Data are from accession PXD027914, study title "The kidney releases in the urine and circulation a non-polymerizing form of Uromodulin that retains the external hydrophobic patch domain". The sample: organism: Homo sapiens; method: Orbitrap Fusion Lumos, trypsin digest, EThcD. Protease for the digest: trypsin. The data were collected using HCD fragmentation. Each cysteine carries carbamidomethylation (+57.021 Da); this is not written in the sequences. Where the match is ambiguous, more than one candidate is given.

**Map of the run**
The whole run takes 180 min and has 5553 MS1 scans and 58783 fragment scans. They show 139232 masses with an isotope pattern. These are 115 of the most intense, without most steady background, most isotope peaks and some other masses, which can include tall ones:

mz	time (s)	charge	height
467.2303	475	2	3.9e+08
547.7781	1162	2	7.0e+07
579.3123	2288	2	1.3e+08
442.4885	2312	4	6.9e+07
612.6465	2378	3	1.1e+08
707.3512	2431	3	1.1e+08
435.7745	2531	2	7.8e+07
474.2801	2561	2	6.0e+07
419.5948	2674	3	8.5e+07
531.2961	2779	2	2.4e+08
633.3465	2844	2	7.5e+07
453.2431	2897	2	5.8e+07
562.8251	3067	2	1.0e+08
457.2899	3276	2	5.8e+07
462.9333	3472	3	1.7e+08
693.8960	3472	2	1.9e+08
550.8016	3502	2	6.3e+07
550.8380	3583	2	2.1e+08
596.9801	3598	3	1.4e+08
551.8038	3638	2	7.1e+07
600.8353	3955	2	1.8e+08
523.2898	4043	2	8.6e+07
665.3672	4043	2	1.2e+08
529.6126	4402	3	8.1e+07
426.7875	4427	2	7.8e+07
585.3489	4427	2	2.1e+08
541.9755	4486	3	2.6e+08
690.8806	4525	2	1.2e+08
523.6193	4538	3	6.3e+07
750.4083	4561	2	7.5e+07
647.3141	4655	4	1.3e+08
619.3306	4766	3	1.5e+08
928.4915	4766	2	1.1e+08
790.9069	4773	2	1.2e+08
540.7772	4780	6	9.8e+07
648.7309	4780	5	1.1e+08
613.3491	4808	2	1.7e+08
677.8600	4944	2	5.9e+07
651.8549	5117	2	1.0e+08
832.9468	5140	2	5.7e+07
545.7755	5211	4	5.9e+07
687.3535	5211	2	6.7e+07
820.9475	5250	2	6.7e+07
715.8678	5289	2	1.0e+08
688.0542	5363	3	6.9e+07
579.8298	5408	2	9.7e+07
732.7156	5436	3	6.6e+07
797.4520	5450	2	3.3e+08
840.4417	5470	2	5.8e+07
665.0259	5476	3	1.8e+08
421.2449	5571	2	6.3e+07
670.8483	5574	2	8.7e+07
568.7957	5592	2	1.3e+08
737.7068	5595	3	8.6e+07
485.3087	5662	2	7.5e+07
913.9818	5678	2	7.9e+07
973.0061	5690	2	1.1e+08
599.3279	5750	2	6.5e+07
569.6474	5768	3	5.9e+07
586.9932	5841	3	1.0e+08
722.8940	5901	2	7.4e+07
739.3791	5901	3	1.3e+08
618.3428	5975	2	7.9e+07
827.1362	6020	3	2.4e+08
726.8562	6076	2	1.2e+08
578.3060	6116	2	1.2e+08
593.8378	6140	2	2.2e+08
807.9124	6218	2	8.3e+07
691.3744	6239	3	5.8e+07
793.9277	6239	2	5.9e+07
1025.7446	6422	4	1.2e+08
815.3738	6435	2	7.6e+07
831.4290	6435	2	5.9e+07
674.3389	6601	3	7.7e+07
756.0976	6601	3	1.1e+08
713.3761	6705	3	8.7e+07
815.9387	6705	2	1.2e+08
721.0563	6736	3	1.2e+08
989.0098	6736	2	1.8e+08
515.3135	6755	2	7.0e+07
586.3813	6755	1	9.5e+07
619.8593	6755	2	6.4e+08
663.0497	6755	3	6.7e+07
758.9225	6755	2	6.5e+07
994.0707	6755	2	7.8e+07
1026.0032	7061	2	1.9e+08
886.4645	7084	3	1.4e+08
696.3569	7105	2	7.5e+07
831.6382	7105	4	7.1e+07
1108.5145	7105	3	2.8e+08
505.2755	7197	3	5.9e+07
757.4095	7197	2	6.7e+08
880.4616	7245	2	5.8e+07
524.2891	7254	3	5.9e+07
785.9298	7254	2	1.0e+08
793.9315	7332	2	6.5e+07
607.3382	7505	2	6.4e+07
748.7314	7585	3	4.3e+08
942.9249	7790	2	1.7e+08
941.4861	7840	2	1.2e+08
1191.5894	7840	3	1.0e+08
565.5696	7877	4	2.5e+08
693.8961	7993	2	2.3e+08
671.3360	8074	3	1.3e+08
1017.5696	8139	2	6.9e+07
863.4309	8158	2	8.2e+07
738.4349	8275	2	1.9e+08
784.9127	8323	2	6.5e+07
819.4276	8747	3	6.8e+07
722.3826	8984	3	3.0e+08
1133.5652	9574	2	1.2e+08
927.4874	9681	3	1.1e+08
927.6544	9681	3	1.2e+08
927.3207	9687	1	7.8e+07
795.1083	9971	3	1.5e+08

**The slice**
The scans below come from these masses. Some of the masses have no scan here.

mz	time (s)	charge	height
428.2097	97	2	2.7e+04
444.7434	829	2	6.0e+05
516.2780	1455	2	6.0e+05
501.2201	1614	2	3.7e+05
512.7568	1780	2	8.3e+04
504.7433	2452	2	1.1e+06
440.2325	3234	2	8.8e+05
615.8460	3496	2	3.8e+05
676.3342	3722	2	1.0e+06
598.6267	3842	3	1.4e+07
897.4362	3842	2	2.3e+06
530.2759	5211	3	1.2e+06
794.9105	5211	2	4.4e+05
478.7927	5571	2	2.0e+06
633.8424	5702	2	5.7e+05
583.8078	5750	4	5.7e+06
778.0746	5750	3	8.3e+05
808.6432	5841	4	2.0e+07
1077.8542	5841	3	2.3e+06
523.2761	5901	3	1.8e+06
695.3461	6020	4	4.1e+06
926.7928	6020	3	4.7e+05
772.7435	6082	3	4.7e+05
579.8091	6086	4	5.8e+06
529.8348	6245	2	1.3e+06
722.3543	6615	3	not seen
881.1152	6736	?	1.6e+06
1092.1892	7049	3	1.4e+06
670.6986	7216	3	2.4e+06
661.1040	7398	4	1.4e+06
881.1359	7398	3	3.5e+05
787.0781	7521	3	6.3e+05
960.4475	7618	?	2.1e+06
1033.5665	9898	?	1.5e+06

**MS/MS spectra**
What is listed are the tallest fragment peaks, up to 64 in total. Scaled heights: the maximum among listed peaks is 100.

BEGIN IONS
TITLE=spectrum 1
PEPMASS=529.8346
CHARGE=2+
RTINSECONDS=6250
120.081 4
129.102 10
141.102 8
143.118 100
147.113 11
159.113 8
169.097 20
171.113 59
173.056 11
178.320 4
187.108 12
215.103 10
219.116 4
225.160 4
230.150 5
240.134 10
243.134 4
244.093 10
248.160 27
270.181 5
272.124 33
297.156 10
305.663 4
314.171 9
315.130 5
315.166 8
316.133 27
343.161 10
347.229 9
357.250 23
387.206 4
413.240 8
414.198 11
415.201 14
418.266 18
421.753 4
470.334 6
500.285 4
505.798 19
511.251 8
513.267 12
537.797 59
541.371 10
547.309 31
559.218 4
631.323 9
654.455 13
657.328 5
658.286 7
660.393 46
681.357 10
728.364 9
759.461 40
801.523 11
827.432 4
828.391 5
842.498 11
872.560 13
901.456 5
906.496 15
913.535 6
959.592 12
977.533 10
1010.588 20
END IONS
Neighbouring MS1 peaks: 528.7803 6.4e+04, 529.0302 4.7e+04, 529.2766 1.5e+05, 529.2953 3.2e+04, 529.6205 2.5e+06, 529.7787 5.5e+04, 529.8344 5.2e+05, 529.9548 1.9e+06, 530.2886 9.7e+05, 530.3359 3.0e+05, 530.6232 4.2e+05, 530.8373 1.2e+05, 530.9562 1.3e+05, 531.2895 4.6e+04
Putative peptide: VSAFLALPLK, 99%
Fragment matches: F immonium at 120.08 | y1-H2O at 129.10 | y1 at 147.11 | a2 at 159.11 | b2-H2O at 169.10 | b2 at 187.11 | a3 at 230.15 | b3-H2O at 240.13 | y3 at 357.25 | b4-H2O at 387.21 | y4 at 470.33 | b5-H2O at 500.29 | y5 at 541.37 | y6 at 654.46 | y7 at 801.52 | y8 at 872.56 | y9 at 959.59
Further peaks fit a co-eluting peptide: AVVDGAPAM(+15.99)VLEAVTK, charge 3, m/z 529.62; its peaks: b2 at 171.11 | y2 at 248.16 | b3 at 270.18 | y3 at 347.23 | y4 at 418.27 | b6 at 513.27 | y5 at 547.31 | y6 at 660.39 | b8 at 681.36 | y7 at 759.46 | b9 at 828.39 | y8 at 906.50 | y9 at 977.53

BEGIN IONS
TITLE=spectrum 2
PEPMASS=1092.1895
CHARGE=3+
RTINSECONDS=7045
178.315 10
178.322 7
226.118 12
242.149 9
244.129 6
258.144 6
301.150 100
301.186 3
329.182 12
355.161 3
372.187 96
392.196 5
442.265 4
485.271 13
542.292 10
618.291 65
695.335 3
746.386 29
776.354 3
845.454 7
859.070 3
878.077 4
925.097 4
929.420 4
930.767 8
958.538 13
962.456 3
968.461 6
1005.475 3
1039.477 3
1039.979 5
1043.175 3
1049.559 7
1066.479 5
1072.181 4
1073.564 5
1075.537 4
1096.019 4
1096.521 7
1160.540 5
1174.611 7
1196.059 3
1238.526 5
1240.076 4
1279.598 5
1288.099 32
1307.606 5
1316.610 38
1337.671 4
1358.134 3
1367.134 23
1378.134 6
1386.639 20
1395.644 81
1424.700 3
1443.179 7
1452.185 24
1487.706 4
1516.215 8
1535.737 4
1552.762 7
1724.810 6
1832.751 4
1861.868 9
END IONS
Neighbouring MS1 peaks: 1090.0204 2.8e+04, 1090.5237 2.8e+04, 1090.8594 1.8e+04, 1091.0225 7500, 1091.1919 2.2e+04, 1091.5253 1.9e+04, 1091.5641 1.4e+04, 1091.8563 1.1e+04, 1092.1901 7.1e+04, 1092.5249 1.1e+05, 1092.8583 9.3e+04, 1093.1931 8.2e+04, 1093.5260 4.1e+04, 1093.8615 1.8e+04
Putative peptide: (+43.01)-SLGAIGTGPSAELTDHGDQSYTDLVKPEMNK, 90%
Fragment matches: b2-H2O at 226.12 | int. LGA at 242.15 | b2 at 244.13 | b3 at 301.15 | int. IGTG at 329.18 | b4 at 372.19 | y3 at 392.20 | b5 at 485.27 | b6 at 542.29 | y5 at 618.29 | y6 at 746.39 | y7 at 845.45 | y8 at 958.54 | y18 2+ at 1039.48 | y18 2+ M+1 at 1039.98 | y9 at 1073.56 | y19 2+ at 1096.02 | y19 2+ M+1 at 1096.52 | y20 2+ at 1160.54 | y10 at 1174.61 | y21 2+ at 1196.06 | y23-NH3 2+ at 1279.60 | y23 2+ at 1288.10 | y24-H2O 2+ at 1307.61 | y24 2+ at 1316.61 | y11 at 1337.67 | y25-H2O 2+ at 1358.13 | y25 2+ at 1367.13 | y26-H2O 2+ at 1386.64 | y26 2+ at 1395.64 | y12 at 1424.70 | y27-H2O 2+ at 1443.18 | y27 2+ at 1452.19 | y28 2+ at 1487.71 | y29 2+ at 1516.22 | y13-NH3 at 1535.74 | y13 at 1552.76 | y15 at 1724.81 | y16 at 1861.87

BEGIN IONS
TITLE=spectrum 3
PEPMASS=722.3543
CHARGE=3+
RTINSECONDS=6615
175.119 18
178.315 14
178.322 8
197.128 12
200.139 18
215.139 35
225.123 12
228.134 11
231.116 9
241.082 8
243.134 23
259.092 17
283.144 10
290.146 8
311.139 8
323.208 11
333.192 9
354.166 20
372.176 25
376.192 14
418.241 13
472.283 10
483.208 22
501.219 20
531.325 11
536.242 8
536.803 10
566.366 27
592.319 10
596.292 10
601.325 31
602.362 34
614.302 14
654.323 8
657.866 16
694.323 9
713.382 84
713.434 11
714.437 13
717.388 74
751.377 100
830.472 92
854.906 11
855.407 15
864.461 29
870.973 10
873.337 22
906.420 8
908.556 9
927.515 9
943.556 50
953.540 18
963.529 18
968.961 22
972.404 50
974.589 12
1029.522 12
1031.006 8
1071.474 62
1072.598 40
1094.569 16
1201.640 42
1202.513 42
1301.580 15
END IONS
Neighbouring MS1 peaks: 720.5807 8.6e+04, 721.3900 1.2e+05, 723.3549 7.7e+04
Putative peptide: YAEEHGADVVMVLPASYWK, 90%
Fragment matches: y4-H2O 2+ at 283.14 | y2 at 333.19 | y6 2+ at 376.19 | b10 2+ at 536.24 | y5 at 654.32 | y6 at 751.38 | y7 at 864.46 | b8 at 873.34 | y8 at 963.53 | b9 at 972.40 | b10 at 1071.47 | y9 at 1094.57 | b11 at 1202.51 | b12 at 1301.58
Further peaks fit a co-eluting peptide: ELEELLDALKDR, charge 2, m/z 722.39; its peaks: y1 at 175.12 | b2 at 243.13 | y2 at 290.15 | b3 at 372.18 | y3 at 418.24 | b4 at 501.22 | y4 at 531.33 | y5 at 602.36 | b5 at 614.30 | y6 at 717.39 | y7 at 830.47 | y8 at 943.56 | y9 at 1072.60 | y10 at 1201.64

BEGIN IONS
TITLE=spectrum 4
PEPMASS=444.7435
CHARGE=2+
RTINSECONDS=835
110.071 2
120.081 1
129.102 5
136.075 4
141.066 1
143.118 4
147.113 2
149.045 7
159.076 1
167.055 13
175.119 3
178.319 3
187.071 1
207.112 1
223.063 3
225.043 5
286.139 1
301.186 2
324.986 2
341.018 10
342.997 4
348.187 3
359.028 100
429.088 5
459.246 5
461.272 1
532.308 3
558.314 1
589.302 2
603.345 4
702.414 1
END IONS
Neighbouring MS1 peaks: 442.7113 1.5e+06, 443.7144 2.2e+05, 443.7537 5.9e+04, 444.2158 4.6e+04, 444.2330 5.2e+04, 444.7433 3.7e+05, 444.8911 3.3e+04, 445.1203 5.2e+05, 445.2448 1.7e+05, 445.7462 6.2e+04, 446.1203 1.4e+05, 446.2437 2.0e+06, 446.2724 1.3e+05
Putative peptide: ADVAAISNK, 90%
Fragment matches: y1-H2O at 129.10 | y1 at 147.11 | a2 at 159.08 | b2 at 187.07 | b3 at 286.14 | y3 at 348.19 | y4 at 461.27 | y5 at 532.31 | y6 at 603.35 | y7 at 702.41

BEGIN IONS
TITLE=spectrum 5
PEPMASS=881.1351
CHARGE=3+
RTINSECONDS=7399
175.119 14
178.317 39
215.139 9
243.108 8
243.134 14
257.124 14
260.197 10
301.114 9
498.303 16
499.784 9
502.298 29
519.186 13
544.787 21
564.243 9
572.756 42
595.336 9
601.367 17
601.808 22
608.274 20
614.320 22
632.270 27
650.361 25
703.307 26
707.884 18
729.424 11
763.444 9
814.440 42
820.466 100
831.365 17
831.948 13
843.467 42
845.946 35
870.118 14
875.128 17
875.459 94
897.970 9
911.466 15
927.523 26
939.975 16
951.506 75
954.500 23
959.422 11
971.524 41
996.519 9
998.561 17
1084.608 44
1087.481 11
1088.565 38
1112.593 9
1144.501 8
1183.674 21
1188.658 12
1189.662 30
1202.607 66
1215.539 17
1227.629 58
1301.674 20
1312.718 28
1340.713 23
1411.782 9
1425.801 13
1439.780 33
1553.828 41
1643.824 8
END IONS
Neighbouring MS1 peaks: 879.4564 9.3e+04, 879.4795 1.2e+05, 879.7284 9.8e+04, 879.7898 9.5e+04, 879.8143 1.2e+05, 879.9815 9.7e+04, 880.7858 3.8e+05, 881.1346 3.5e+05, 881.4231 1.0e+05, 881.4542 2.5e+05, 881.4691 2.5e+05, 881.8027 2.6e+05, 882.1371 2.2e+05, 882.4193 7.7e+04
Putative peptide: REIVSTQIANDLVNHMGITFVQR, 99%
Fragment matches: y1 at 175.12 | int. IT at 215.14 | int. EI at 243.13 | int. AND at 301.11 | b4 at 498.30 | b9 2+ at 499.78 | y9 2+ at 544.79 | y10 2+ at 601.81 | b11 2+ at 614.32 | y5 at 650.36 | y12 2+ at 707.88 | y6 at 763.44 | b7 at 814.44 | y7 at 820.47 | b15 2+ at 845.95 | parent-H2O 3+ at 875.13 | parent-NH3 3+ at 875.46 | b16 2+ at 911.47 | b8 at 927.52 | b17 2+ at 939.98 | y8 at 951.51 | b18 2+ at 996.52 | b9 at 998.56 | y9 at 1088.57 | y10 at 1202.61 | b11 at 1227.63 | y11 at 1301.67 | a12 at 1312.72 | b12 at 1340.71 | a13 at 1411.78 | b13 at 1439.78 | b14 at 1553.83 | y14 at 1643.82

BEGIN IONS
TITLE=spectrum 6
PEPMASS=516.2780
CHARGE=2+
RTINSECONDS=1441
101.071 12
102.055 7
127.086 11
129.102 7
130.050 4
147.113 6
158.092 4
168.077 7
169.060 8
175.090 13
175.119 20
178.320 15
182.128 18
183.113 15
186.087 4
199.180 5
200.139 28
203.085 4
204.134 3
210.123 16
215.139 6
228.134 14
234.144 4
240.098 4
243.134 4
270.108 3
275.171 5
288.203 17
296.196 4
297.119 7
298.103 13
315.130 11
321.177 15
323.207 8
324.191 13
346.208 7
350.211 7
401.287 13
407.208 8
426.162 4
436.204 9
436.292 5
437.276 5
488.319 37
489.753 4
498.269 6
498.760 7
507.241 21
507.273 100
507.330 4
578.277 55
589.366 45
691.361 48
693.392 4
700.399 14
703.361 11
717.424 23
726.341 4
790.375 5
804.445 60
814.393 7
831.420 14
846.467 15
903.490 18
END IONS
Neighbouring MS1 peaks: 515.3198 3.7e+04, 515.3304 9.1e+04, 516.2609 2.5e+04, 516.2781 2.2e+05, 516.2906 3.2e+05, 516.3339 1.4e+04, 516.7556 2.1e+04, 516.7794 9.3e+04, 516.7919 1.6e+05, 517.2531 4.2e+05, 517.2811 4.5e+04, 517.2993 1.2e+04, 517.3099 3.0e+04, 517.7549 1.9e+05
Putative peptide: QGEQTSLLR, 99%
Fragment matches: a1 at 101.07 | E immonium at 102.06 | a2 at 158.09 | b2-H2O at 168.08 | b2-NH3 at 169.06 | y1 at 175.12 | b2 at 186.09 | y2 at 288.20 | b3-H2O at 297.12 | b3-NH3 at 298.10 | b3 at 315.13 | y6-H2O 2+ at 350.21 | y3 at 401.29 | b4-NH3 at 426.16 | y4 at 488.32 | parent-H2O 2+ at 507.27 | y5 at 589.37 | y6-NH3 at 700.40 | y6 at 717.42 | b7-H2O at 726.34 | y7 at 846.47 | y8 at 903.49
Further peaks fit a co-eluting peptide: QVILAADSSK, charge 2, m/z 516.29; its peaks: y1 at 147.11 | b2 at 228.13 | y2 at 234.14 | y3 at 321.18 | y4 at 436.20 | y5 at 507.24 | y6 at 578.28 | y7 at 691.36 | y8 at 804.45

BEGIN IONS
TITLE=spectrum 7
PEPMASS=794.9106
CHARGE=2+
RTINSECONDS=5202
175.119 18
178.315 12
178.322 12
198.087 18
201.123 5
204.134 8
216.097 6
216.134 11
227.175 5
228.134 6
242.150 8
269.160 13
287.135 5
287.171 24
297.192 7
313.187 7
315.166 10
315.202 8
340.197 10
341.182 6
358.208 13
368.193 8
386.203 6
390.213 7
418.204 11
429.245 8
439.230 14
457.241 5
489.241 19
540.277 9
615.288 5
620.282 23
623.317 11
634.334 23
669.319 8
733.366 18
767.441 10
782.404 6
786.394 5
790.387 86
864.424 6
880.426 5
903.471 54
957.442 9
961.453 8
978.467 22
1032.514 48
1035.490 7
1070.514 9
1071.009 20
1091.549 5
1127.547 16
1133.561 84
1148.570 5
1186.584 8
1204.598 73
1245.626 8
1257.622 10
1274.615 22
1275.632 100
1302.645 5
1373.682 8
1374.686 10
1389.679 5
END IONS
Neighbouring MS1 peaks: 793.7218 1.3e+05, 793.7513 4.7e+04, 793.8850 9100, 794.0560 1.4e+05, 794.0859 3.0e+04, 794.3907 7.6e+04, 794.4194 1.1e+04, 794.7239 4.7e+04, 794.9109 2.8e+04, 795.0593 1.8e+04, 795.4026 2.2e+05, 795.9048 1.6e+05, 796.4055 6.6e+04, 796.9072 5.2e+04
Putative peptide: SKVFGLNLDYNYR, 90%
Fragment matches: y1 at 175.12 | b2 at 216.13 | b3-H2O at 297.19 | b3 at 315.20 | y4 at 615.29 | parent-NH3 2+ at 786.39 | y7 at 957.44 | y9 at 1127.55 | y10 at 1274.62 | y11 at 1373.68 | y11 M+1 at 1374.69
Further peaks fit a co-eluting peptide: GTGVAATELGLMAGADR, charge 2, m/z 795.40; its peaks: b3 at 216.10 | b4 at 315.17 | b5 at 386.20 | y4 at 418.20 | b6 at 457.24 | y5 at 489.24 | y6 at 620.28 | y7 at 733.37 | y8 at 790.39 | y9 at 903.47 | y10 at 1032.51 | y11 at 1133.56 | y12 at 1204.60 | y13 at 1275.63

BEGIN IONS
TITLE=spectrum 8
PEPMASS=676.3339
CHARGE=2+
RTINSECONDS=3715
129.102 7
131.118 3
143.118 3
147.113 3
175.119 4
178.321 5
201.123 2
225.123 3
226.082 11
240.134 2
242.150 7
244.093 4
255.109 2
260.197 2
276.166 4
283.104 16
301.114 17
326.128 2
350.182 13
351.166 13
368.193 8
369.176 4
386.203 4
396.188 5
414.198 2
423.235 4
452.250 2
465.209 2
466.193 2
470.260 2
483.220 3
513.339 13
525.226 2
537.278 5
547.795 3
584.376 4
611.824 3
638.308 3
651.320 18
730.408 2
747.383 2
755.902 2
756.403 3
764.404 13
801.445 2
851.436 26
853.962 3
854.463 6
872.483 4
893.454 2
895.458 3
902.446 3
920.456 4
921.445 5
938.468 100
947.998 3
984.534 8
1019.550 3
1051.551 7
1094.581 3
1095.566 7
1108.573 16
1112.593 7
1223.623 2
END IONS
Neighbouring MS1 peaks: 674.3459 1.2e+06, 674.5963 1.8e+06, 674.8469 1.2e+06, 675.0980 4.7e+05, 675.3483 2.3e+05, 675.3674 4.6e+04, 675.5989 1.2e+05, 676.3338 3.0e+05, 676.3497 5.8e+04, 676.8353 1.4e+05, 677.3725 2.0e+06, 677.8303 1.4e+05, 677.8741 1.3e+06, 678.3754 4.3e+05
Putative peptide: ENGISSLNNFTR, 99%
Fragment matches: y1 at 175.12 | int. IS at 201.12 | b2-H2O at 226.08 | b2 at 244.09 | y2 at 276.17 | b3-H2O at 283.10 | b3 at 301.11 | a4 at 386.20 | b4-H2O at 396.19 | b4 at 414.20 | y3 at 423.24 | b5-H2O at 483.22 | y4 at 537.28 | y5 at 651.32 | y6-NH3 at 747.38 | y6 at 764.40 | y7 at 851.44 | y8-H2O at 920.46 | y8-NH3 at 921.45 | y8 at 938.47 | y9 at 1051.55 | y10 at 1108.57

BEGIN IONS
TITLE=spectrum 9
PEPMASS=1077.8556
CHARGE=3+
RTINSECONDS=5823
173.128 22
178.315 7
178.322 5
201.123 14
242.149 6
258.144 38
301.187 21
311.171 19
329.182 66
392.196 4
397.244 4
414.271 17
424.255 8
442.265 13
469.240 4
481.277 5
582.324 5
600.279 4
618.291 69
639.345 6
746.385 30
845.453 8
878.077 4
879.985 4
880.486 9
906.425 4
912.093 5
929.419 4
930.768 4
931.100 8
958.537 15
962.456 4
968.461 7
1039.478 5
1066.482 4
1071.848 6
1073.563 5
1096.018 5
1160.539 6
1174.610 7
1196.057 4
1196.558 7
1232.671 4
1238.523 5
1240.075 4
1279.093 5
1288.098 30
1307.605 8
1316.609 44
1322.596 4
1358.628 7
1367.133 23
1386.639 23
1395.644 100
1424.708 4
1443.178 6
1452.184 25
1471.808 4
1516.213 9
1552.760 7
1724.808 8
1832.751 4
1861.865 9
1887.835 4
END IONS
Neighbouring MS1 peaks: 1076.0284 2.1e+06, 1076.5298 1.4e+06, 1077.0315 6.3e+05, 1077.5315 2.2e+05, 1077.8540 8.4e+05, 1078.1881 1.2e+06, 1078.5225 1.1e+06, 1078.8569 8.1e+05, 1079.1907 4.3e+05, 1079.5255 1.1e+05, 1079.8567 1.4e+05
Relative to scan 2, this peptide measures about 43.00 Da lighter. The peaks in common include that scan's y20 2+, y21 2+, y23 2+, y24 2+, y25 2+, y26 2+, y27 2+ and y29 2+. Shifted by that mass: scan 2's b2 to 201.12, b3 to 258.14, b4 to 329.18, b5 to 442.27.
Putative peptide: SLGAIGTGPSAELTDHGDQSYTDLVKPEMNK, 99%
Fragment matches: a2 at 173.13 | b2 at 201.12 | int. LGA at 242.15 | b3 at 258.14 | a4 at 301.19 | b4-H2O at 311.17 | b4 at 329.18 | y3 at 392.20 | a5 at 414.27 | b5-H2O at 424.26 | b5 at 442.27 | b6-H2O at 481.28 | b7-H2O at 582.32 | y5-H2O at 600.28 | y5 at 618.29 | b8-H2O at 639.35 | y6 at 746.39 | y7 at 845.45 | y8 at 958.54 | y18 2+ at 1039.48 | parent-H2O 3+ at 1071.85 | y9 at 1073.56 | y19 2+ at 1096.02 | y20 2+ at 1160.54 | y10 at 1174.61 | y21 2+ at 1196.06 | y21 2+ M+1 at 1196.56 | y23-H2O 2+ at 1279.09 | y23 2+ at 1288.10 | y24-H2O 2+ at 1307.61 | y24 2+ at 1316.61 | y25-NH3 2+ at 1358.63 | y25 2+ at 1367.13 | y26-H2O 2+ at 1386.64 | y26 2+ at 1395.64 | y12 at 1424.71 | y27-H2O 2+ at 1443.18 | y27 2+ at 1452.18 | y29 2+ at 1516.21 | y13 at 1552.76 | y15 at 1724.81 | y16 at 1861.87

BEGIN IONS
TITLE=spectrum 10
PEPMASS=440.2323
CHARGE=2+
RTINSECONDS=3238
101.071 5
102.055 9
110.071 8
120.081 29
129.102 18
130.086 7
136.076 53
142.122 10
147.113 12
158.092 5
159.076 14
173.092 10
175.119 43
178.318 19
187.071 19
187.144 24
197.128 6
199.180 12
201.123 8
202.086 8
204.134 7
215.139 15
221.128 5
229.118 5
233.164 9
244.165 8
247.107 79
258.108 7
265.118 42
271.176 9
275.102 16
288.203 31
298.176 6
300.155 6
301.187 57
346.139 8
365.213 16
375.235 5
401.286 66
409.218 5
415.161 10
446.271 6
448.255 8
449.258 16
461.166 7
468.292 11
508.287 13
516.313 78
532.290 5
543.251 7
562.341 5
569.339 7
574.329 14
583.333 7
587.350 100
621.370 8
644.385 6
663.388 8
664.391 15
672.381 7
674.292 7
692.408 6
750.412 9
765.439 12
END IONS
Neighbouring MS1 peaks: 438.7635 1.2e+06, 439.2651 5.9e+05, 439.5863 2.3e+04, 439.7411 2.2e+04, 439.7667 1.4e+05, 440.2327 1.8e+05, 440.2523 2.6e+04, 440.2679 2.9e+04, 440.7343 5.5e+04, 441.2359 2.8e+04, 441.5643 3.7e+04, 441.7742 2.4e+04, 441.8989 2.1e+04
Putative peptide: EYADLLR, 50% / EYADILR, 50%
Fragment matches (top candidate): a1 at 102.06 | Y immonium at 136.08 | y1-NH3 at 158.09 | int. AD-CO at 159.08 | y1 at 175.12 | int. AD at 187.07 | int. DL-CO at 201.12 | int. DL at 229.12 | a2 at 265.12 | y2-NH3 at 271.18 | b2-H2O at 275.10 | y2 at 288.20 | int. ADL at 300.16 | b3-H2O at 346.14 | y3 at 401.29 | b4-H2O at 461.17 | y4 at 516.31 | y5-H2O at 569.34 | y5 at 587.35 | y6 at 750.41

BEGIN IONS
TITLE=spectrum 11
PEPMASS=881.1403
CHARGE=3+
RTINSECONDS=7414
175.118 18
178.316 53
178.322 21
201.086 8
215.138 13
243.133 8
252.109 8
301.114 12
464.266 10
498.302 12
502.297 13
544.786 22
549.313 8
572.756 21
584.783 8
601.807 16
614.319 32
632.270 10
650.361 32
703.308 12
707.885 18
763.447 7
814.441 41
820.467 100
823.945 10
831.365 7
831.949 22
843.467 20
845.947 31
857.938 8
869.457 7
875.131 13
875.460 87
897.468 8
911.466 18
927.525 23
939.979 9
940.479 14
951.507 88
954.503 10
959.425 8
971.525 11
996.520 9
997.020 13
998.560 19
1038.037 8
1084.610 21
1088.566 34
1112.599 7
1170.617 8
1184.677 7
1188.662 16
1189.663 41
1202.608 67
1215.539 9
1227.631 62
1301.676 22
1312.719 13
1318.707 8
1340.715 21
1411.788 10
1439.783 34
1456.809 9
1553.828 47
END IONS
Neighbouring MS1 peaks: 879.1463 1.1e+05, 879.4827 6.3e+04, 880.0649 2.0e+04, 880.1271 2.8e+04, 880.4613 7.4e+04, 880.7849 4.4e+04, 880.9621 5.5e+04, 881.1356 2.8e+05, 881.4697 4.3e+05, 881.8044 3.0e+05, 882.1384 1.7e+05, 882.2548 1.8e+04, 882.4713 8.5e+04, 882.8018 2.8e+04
Same precursor as scan 5 and at about the same time. Shared peaks include that scan's y7, y8, y9, y9 2+, y10, y10 2+, y11 and y12 2+.
Putative peptide: REIVSTQIANDLVNHMGITFVQR, 90%
Fragment matches: y1 at 175.12 | int. IT at 215.14 | int. EI at 243.13 | int. NH at 252.11 | int. AND at 301.11 | b8 2+ at 464.27 | b4 at 498.30 | y9 2+ at 544.79 | y4 at 549.31 | y10 2+ at 601.81 | b11 2+ at 614.32 | y5 at 650.36 | y12 2+ at 707.89 | y6 at 763.45 | b7 at 814.44 | y7 at 820.47 | b15 2+ at 845.95 | y15 2+ at 857.94 | parent-H2O 3+ at 875.13 | parent-NH3 3+ at 875.46 | b16 2+ at 911.47 | b8 at 927.53 | b17 2+ at 939.98 | b17 2+ M+1 at 940.48 | y8 at 951.51 | b18 2+ at 996.52 | b18 2+ M+1 at 997.02 | b9 at 998.56 | b19-H2O 2+ at 1038.04 | a10 at 1084.61 | y9 at 1088.57 | b10 at 1112.60 | y10 at 1202.61 | b11 at 1227.63 | y11 at 1301.68 | a12 at 1312.72 | b12 at 1340.72 | a13 at 1411.79 | b13 at 1439.78 | b14 at 1553.83

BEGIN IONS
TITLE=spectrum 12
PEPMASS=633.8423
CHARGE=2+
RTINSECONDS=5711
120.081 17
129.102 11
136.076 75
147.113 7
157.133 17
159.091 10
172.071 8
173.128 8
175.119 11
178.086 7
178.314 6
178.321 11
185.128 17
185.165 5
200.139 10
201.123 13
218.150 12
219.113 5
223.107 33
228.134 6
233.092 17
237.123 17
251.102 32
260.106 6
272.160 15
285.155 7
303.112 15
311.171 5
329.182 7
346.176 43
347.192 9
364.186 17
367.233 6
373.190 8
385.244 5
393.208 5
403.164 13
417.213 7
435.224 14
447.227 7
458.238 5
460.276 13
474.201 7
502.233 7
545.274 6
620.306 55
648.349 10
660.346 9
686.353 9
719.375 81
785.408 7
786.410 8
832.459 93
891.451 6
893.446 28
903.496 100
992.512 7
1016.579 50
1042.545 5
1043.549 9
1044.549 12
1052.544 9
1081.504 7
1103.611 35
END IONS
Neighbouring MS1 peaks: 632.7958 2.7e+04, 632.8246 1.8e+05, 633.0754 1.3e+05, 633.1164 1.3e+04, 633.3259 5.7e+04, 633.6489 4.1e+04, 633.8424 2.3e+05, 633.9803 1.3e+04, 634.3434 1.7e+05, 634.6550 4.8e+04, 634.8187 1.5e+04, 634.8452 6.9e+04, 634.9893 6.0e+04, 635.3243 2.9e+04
Putative peptide: YSLALVCLEAK, 99%
Fragment matches: y1-H2O at 129.10 | Y immonium at 136.08 | y1 at 147.11 | int. LA-CO at 157.13 | int. LA at 185.13 | y2-H2O at 200.14 | y2-NH3 at 201.12 | y2 at 218.15 | a2 at 223.11 | b2-H2O at 233.09 | b2 at 251.10 | int. VC at 260.11 | int. SLA at 272.16 | y3-H2O at 329.18 | b3-H2O at 346.18 | y3 at 347.19 | b3 at 364.19 | int. LVC at 373.19 | int. SLAL at 385.24 | int. CLE at 403.16 | b4-H2O at 417.21 | b4 at 435.22 | y4 at 460.28 | int. CLEA at 474.20 | int. VCLE at 502.23 | y5 at 620.31 | y6 at 719.38 | y7 at 832.46 | y8 at 903.50 | y9 at 1016.58 | y10 at 1103.61
Further peaks fit a co-eluting peptide: MGNLAFLGSHSVNGVSGLHTQLMR, charge 4, m/z 632.32; its peaks: y1 at 175.12 | b3 at 303.11 | y5 at 648.35 | y6 at 785.41 | y9 at 1042.55

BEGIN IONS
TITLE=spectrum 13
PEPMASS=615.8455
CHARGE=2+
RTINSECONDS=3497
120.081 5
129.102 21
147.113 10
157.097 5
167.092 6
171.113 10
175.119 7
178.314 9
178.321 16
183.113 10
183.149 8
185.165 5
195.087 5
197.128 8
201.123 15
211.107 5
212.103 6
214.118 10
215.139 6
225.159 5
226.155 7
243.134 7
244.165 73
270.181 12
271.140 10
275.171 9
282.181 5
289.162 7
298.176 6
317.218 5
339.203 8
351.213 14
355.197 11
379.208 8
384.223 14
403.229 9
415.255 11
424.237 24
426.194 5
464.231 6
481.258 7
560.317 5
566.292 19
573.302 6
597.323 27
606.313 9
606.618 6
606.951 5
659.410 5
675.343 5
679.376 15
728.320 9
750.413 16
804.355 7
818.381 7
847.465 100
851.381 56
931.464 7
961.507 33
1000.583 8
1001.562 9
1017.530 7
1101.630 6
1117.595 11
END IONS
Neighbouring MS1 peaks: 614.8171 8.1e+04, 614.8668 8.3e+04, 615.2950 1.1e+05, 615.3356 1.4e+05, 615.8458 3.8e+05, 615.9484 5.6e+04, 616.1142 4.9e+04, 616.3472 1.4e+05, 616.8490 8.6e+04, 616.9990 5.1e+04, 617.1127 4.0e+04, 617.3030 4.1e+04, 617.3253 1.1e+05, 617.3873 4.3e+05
Putative peptide: LGVNPALYQAGK, 99%
Fragment matches: y1-H2O at 129.10 | y1 at 147.11 | b2 at 171.11 | b3 at 270.18 | int. GVN at 271.14 | y3 at 275.17 | int. PAL at 282.18 | b4 at 384.22 | y4 at 403.23 | y8 2+ at 424.24 | y9 2+ at 481.26 | y5 at 566.29 | int. PALYQ at 573.30 | y6 at 679.38 | y7 at 750.41 | y8 at 847.47 | y9 at 961.51 | y11 at 1117.60

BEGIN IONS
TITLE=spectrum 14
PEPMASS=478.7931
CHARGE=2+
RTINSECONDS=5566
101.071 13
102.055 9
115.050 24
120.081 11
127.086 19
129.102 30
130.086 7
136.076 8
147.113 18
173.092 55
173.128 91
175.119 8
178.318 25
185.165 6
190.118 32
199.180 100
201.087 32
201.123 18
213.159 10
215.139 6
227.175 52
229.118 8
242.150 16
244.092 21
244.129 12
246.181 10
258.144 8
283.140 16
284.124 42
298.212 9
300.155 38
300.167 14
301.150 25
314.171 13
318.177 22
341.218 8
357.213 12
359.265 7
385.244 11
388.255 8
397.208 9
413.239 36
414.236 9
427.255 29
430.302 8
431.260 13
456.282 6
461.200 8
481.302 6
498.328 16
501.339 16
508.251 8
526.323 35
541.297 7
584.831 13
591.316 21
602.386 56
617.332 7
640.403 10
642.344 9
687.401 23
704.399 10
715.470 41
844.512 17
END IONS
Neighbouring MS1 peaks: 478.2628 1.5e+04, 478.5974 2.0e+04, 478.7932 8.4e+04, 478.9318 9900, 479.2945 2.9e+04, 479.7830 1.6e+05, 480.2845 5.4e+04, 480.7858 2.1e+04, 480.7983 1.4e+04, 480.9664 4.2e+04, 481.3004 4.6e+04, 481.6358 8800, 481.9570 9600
Putative peptide: LNIDAALVK, 50% / LINDAGLLK, 35%
Fragment matches (top candidate): y1-H2O at 129.10 | y1-NH3 at 130.09 | y1 at 147.11 | y2 at 246.18 | b3 at 341.22 | y3 at 359.27 | y4 at 430.30 | y5 at 501.34

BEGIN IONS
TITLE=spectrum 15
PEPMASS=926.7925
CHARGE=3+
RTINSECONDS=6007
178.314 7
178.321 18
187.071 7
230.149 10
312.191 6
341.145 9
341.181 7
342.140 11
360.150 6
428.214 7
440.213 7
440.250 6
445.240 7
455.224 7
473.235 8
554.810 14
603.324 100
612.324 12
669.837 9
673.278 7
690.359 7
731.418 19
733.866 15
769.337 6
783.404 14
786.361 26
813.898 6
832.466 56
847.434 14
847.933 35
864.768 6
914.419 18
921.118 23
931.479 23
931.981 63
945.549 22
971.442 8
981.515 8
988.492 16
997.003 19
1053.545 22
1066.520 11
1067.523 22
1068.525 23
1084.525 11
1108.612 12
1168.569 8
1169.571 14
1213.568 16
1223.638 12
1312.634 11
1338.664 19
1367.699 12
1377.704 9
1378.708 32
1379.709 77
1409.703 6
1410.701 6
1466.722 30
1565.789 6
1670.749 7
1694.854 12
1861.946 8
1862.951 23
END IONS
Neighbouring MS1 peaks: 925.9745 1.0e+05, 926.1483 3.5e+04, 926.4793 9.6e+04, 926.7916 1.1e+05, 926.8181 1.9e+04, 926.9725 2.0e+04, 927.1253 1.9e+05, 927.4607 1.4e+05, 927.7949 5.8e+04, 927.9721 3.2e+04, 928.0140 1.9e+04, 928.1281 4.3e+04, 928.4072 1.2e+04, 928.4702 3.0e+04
Putative peptide: GEEDNKIQGLEVGADDYITKPFSPR, 99%
Fragment matches: b2 at 187.07 | int. TK at 230.15 | int. QGLE at 428.21 | y9 2+ at 554.81 | y5 at 603.32 | y10 2+ at 612.32 | y11 2+ at 669.84 | b6 at 673.28 | y6 at 731.42 | y13 2+ at 733.87 | b7-NH3 at 769.34 | y14 2+ at 783.40 | b7 at 786.36 | y7 at 832.47 | y23 3+ at 864.77 | b8 at 914.42 | parent-NH3 3+ at 921.12 | y8 at 945.55 | b9 at 971.44 | y18-NH3 2+ at 988.49 | y18 2+ at 997.00 | y19 2+ at 1053.55 | b10-H2O at 1066.52 | b10 at 1084.53 | y9 at 1108.61 | b11 at 1213.57 | y10 at 1223.64 | b12 at 1312.63 | y11 at 1338.66 | y12 at 1409.70 | y12 M+1 at 1410.70 | y13 at 1466.72 | y14 at 1565.79 | b16 at 1670.75

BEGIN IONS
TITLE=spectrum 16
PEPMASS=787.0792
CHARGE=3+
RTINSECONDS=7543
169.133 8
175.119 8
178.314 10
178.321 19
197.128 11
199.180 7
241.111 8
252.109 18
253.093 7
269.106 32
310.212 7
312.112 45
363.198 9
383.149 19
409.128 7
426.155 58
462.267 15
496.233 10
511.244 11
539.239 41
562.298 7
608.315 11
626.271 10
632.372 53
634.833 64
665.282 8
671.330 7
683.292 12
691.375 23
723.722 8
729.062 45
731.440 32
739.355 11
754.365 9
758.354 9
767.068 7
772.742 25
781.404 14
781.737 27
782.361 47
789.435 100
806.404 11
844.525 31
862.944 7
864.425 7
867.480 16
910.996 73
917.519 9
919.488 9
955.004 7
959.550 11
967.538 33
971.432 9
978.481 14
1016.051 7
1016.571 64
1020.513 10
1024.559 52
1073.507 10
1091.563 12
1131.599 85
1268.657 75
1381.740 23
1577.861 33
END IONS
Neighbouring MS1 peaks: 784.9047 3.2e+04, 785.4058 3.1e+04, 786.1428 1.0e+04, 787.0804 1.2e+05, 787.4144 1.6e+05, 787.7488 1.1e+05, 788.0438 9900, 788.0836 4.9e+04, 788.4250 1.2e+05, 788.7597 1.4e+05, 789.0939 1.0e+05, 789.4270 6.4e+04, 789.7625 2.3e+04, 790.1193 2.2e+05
Putative peptide: (+43.01)-MHNISGVPVLHDGDLVGIVTSR, 85%
Fragment matches: int. VP-CO at 169.13 | y1 at 175.12 | int. VP at 197.13 | int. HN at 252.11 | int. HD at 253.09 | int. PVL at 310.21 | b2 at 312.11 | y3 at 363.20 | b3-NH3 at 409.13 | b3 at 426.16 | y4 at 462.27 | a4 at 511.24 | b4 at 539.24 | int. PVLHD at 562.30 | b5 at 626.27 | y6 at 632.37 | y12 2+ at 634.83 | b6-H2O at 665.28 | b6 at 683.29 | y13 2+ at 691.38 | y21 3+ at 729.06 | y7 at 731.44 | a7 at 754.37 | b14 2+ at 758.35 | parent-NH3 3+ at 781.40 | parent-NH3 3+ M+1 at 781.74 | b7 at 782.36 | y15 2+ at 789.44 | y8 at 844.53 | b16 2+ at 864.43 | y17 2+ at 867.48 | y18 2+ at 911.00 | y9 at 959.55 | y19 2+ at 967.54 | b9 at 978.48 | y20-NH3 2+ at 1016.05 | y10 at 1016.57 | y20 2+ at 1024.56 | b10 at 1091.56 | y11 at 1131.60 | y12 at 1268.66 | y13 at 1381.74 | y15 at 1577.86

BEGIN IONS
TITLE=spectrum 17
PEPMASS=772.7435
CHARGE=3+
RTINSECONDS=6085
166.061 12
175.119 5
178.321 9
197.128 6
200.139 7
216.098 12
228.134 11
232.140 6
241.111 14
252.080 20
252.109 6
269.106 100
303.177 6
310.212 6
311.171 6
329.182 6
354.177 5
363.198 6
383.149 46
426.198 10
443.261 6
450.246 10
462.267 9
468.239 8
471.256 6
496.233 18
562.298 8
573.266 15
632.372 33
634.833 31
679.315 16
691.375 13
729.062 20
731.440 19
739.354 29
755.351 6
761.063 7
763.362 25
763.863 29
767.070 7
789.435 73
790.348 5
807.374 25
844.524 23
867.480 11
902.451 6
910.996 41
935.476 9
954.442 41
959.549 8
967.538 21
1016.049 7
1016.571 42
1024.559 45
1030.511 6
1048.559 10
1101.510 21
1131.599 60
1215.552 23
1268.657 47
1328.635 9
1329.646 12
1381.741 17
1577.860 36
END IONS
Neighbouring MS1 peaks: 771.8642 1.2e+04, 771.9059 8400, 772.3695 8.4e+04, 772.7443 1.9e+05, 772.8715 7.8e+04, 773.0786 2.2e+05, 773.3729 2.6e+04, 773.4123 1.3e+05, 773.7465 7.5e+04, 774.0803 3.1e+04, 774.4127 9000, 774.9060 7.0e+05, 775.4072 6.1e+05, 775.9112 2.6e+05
Relative to scan 16, this peptide measures about 43.01 Da lighter. Shared peaks include that scan's y13 2+, y15, y15 2+, y17 2+, y18 2+, y19 2+, y20 2+ and y21 3+. Moved by the same mass: scan 16's b2 to 269.11, b3 to 383.15, b4 to 496.23, b7 to 739.35, b9 to 935.48.
Putative peptide: MHNISGVPVLHDGDLVGIVTSR, 99%
Fragment matches: y1 at 175.12 | int. VP at 197.13 | int. NI-CO at 200.14 | int. NI at 228.13 | a2 at 241.11 | int. HN at 252.11 | b2 at 269.11 | int. PVL at 310.21 | y3 at 363.20 | b3 at 383.15 | y4 at 462.27 | b9 2+ at 468.24 | b4 at 496.23 | int. PVLHD at 562.30 | y6 at 632.37 | y12 2+ at 634.83 | y13 2+ at 691.38 | y21 3+ at 729.06 | y7 at 731.44 | b7 at 739.35 | parent-NH3 3+ at 767.07 | y15 2+ at 789.44 | y8 at 844.52 | y17 2+ at 867.48 | y18 2+ at 911.00 | b9 at 935.48 | y9 at 959.55 | y19 2+ at 967.54 | y20-NH3 2+ at 1016.05 | y10 at 1016.57 | y20 2+ at 1024.56 | b10 at 1048.56 | y11 at 1131.60 | y12 at 1268.66 | y13 at 1381.74 | y15 at 1577.86
Further peaks fit a co-eluting peptide: QSLNFFQNDFAGR, charge 2, m/z 772.37; its peaks: b2 at 216.10 | y2 at 232.14 | y3 at 303.18 | b3 at 329.18 | y4 at 450.25 | y6 at 679.32 | y7 at 807.37 | y8 at 954.44 | y9 at 1101.51 | y10 at 1215.55 | y11 at 1328.64

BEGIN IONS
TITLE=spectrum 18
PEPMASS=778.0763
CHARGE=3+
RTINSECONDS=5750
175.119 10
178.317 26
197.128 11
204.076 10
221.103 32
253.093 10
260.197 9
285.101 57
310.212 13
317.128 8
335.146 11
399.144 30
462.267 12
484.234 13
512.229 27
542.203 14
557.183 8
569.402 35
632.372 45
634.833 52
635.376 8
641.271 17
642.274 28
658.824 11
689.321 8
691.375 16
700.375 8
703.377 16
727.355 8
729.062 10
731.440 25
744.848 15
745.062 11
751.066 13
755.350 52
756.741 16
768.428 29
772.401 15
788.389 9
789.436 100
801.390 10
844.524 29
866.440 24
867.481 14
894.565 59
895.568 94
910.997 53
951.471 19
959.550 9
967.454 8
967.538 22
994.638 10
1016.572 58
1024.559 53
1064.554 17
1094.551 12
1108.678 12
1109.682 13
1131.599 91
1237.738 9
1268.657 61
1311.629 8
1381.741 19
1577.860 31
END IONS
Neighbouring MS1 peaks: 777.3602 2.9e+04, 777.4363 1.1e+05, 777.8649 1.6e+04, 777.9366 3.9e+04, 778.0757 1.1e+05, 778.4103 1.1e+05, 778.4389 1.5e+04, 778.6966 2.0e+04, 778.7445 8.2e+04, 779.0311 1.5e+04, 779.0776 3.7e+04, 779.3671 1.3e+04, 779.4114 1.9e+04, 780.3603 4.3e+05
Compared with scan 17, this peptide measures about 16.00 Da heavier. Recurring here: scan 17's y13 2+, y15, y15 2+, y17 2+, y18 2+, y19 2+, y20 2+ and y21 3+. Shifted by that mass: that scan's b2 to 285.10, b3 to 399.14, b4 to 512.23, b7 to 755.35, b9 to 951.47.
Putative peptide: M(+15.99)HNISGVPVLHDGDLVGIVTSR, 99%
Fragment matches: y1 at 175.12 | int. VP at 197.13 | b2-CH4SO at 221.10 | int. HD at 253.09 | b2 at 285.10 | int. PVL at 310.21 | b3-CH4SO at 335.15 | b3 at 399.14 | y4 at 462.27 | a4 at 484.23 | b4 at 512.23 | y6 at 632.37 | y12 2+ at 634.83 | b12 2+ at 658.82 | y13 2+ at 691.38 | a7 at 727.36 | y21 3+ at 729.06 | y7 at 731.44 | b14 2+ at 744.85 | b7 at 755.35 | parent-CH4SO 3+ at 756.74 | parent-NH3 3+ at 772.40 | y15 2+ at 789.44 | b15 2+ at 801.39 | y8 at 844.52 | y17 2+ at 867.48 | y18 2+ at 911.00 | b9 at 951.47 | y9 at 959.55 | y19 2+ at 967.54 | y10 at 1016.57 | y20 2+ at 1024.56 | b10 at 1064.55 | y11 at 1131.60 | y12 at 1268.66 | y13 at 1381.74 | y15 at 1577.86

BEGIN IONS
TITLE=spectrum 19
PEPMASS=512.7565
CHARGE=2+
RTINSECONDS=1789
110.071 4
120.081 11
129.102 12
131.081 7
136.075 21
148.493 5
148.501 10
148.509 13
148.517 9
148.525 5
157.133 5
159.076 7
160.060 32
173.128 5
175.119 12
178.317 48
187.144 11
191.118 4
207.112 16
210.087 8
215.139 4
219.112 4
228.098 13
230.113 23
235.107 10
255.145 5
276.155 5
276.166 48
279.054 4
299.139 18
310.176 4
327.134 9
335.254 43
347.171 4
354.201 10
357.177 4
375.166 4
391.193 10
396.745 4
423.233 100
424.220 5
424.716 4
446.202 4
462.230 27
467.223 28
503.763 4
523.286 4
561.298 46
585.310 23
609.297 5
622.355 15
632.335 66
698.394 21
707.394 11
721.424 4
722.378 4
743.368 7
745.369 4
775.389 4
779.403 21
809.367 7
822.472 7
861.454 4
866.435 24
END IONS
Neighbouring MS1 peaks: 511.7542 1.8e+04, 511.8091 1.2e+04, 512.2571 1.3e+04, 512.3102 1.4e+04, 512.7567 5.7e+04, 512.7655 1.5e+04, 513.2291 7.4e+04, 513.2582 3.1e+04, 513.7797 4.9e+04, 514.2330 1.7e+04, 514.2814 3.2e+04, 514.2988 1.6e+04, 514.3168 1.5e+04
Putative peptide: GTSFAVADTR, 99%
Fragment matches: F immonium at 120.08 | a2 at 131.08 | b2 at 159.08 | y1 at 175.12 | b3-H2O at 228.10 | y2 at 276.17 | int. AVAD at 357.18 | b4-H2O at 375.17 | y3 at 391.19 | y8-H2O 2+ at 424.72 | b5-H2O at 446.20 | y4 at 462.23 | y5 at 561.30 | y6 at 632.34 | y7 at 779.40 | y8 at 866.44

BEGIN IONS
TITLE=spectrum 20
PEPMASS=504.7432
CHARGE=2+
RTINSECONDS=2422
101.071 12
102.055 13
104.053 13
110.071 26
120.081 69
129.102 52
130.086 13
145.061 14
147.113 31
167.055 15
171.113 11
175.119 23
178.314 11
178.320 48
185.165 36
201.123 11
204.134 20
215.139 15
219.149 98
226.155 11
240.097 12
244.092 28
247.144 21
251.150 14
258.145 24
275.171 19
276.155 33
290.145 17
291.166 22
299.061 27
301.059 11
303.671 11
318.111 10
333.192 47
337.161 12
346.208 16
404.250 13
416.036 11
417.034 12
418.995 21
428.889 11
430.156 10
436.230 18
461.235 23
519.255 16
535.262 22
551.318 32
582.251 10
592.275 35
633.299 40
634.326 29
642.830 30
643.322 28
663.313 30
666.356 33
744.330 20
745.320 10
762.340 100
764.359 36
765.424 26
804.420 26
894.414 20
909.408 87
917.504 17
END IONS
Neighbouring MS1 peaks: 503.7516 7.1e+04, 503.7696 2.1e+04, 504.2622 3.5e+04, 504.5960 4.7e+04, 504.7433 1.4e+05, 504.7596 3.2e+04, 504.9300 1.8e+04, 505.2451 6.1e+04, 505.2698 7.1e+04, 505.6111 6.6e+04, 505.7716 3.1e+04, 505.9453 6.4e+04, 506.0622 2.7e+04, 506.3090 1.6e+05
Putative peptide: VFENGEWK, 95%
Fragment matches: E immonium at 102.06 | F immonium at 120.08 | y1-H2O at 129.10 | y1-NH3 at 130.09 | y1 at 147.11 | a2 at 219.15 | b2 at 247.14 | y2 at 333.19 | int. ENGE at 430.16 | y4 at 519.26 | y5 at 633.30 | y6-H2O at 744.33 | y6-NH3 at 745.32 | y6 at 762.34 | y7 at 909.41
Further peaks fit a co-eluting peptide: TPHQAVITAMDAAGK, charge 3, m/z 504.26; its peaks: y2 at 204.13 | y3 at 275.17 | y4 at 346.21 | y5 at 461.24 | b5 at 535.26 | y6 at 592.28 | b6 at 634.33 | y7 at 663.31 | y8 at 764.36

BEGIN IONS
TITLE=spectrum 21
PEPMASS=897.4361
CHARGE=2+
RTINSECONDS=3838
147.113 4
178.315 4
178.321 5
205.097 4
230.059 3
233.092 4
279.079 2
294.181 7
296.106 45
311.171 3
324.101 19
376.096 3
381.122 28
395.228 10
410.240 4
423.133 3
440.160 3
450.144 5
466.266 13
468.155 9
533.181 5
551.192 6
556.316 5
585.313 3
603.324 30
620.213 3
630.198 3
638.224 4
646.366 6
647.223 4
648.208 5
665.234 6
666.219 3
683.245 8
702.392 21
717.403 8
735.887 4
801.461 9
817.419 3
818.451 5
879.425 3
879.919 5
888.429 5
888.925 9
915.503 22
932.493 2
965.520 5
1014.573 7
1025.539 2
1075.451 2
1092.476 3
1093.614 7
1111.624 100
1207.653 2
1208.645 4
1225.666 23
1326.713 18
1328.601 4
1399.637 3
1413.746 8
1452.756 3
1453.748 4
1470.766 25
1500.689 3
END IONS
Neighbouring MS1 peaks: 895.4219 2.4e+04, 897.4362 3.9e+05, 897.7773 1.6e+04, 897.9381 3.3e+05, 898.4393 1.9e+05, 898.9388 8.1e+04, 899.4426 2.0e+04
Putative peptide: CYGSTNPVNVVHATFK, 99%
Fragment matches: y1 at 147.11 | y2 at 294.18 | a2 at 296.11 | int. NPV at 311.17 | b2 at 324.10 | b3 at 381.12 | y3 at 395.23 | int. PVNV at 410.24 | a4 at 440.16 | b4-H2O at 450.14 | y4 at 466.27 | b4 at 468.16 | b5-H2O at 551.19 | y10 2+ at 556.32 | y5-H2O at 585.31 | y5 at 603.32 | int. PVNVVH at 646.37 | b6-H2O at 665.23 | b6-NH3 at 666.22 | b6 at 683.25 | y6 at 702.39 | y14 2+ at 735.89 | y7 at 801.46 | y15 2+ at 817.42 | parent-H2O 2+ at 888.43 | parent-NH3 2+ at 888.93 | y8 at 915.50 | y9 at 1014.57 | b10-NH3 at 1075.45 | b10 at 1092.48 | y10-H2O at 1093.61 | y10 at 1111.62 | y11-H2O at 1207.65 | y11-NH3 at 1208.65 | y11 at 1225.67 | y12 at 1326.71 | b12 at 1328.60 | b13 at 1399.64 | y13 at 1413.75 | y14-H2O at 1452.76 | y14-NH3 at 1453.75 | y14 at 1470.77 | b14 at 1500.69

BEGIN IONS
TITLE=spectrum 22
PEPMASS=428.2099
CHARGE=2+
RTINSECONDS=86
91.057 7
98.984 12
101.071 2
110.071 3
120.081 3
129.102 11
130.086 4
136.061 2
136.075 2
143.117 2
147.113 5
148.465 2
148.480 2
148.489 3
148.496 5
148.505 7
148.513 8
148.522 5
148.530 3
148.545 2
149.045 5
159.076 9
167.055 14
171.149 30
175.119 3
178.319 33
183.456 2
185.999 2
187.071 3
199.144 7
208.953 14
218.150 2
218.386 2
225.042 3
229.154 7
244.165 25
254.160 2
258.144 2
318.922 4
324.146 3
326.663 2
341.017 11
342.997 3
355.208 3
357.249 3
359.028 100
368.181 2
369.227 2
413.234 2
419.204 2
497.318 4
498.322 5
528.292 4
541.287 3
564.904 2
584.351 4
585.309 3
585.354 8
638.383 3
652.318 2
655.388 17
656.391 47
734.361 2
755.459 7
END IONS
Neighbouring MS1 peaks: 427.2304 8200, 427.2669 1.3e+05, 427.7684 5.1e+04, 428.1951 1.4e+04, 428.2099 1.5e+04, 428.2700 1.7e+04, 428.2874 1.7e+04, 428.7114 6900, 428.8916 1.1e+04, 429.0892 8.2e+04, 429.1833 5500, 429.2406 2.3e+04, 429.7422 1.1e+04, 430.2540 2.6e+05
Putative peptide: unknown

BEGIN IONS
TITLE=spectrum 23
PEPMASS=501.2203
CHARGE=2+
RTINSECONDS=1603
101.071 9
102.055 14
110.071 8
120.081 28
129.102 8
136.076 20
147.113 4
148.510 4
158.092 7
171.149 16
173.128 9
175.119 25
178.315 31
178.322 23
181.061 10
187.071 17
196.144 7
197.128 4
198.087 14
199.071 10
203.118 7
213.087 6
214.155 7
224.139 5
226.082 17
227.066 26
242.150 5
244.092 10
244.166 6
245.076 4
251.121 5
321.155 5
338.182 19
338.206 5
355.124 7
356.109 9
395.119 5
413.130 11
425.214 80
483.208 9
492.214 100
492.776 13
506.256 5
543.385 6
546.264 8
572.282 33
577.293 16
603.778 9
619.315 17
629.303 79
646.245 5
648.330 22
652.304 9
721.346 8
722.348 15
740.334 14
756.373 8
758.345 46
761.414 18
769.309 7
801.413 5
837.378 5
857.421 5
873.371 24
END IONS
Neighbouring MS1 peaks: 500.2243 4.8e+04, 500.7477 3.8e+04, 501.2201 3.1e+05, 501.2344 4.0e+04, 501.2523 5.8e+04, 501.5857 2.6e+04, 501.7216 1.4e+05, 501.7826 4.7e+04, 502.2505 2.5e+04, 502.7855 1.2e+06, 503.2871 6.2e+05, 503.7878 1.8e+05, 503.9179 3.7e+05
Putative peptide: QDEGFSYR, 99%
Fragment matches: a1 at 101.07 | E immonium at 102.06 | F immonium at 120.08 | Y immonium at 136.08 | y1-NH3 at 158.09 | y1 at 175.12 | int. EG at 187.07 | b2-H2O at 226.08 | b2-NH3 at 227.07 | b2 at 244.09 | int. DE at 245.08 | y2-NH3 at 321.16 | y2 at 338.18 | b3-H2O at 355.12 | b3-NH3 at 356.11 | b4-NH3 at 413.13 | y3 at 425.21 | parent-H2O 2+ at 492.21 | y4 at 572.28 | y5 at 629.30 | b6-H2O at 646.25 | y6-H2O at 740.33 | y6 at 758.35 | y7 at 873.37

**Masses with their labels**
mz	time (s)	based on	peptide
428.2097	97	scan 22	no label
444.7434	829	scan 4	ADVAAISNK
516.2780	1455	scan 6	QGEQTSLLR
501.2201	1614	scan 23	QDEGFSYR
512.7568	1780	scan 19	GTSFAVADTR
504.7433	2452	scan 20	VFENGEWK
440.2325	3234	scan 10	EYADLLR (I or L uncertain)
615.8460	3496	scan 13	LGVNPALYQAGK
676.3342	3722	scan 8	ENGISSLNNFTR
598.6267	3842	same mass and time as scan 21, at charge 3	CYGSTNPVNVVHATFK
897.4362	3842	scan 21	CYGSTNPVNVVHATFK
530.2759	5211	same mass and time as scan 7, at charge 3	SKVFGLNLDYNYR
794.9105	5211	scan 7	SKVFGLNLDYNYR
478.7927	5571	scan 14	LNIDAALVK (uncertain)
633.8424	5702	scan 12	YSLALVCLEAK
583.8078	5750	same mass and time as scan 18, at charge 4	M(+15.99)HNISGVPVLHDGDLVGIVTSR
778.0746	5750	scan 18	M(+15.99)HNISGVPVLHDGDLVGIVTSR
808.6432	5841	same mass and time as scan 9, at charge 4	SLGAIGTGPSAELTDHGDQSYTDLVKPEMNK
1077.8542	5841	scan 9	SLGAIGTGPSAELTDHGDQSYTDLVKPEMNK
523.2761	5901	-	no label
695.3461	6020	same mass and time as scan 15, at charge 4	GEEDNKIQGLEVGADDYITKPFSPR
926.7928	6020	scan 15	GEEDNKIQGLEVGADDYITKPFSPR
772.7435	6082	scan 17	MHNISGVPVLHDGDLVGIVTSR
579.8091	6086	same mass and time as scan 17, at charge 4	MHNISGVPVLHDGDLVGIVTSR
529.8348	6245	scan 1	VSAFLALPLK
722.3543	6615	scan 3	YAEEHGADVVMVLPASYWK
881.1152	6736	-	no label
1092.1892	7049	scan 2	(+43.01)-SLGAIGTGPSAELTDHGDQSYTDLVKPEMNK
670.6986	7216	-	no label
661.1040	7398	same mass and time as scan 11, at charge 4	REIVSTQIANDLVNHMGITFVQR
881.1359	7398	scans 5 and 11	REIVSTQIANDLVNHMGITFVQR
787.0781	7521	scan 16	(+43.01)-MHNISGVPVLHDGDLVGIVTSR
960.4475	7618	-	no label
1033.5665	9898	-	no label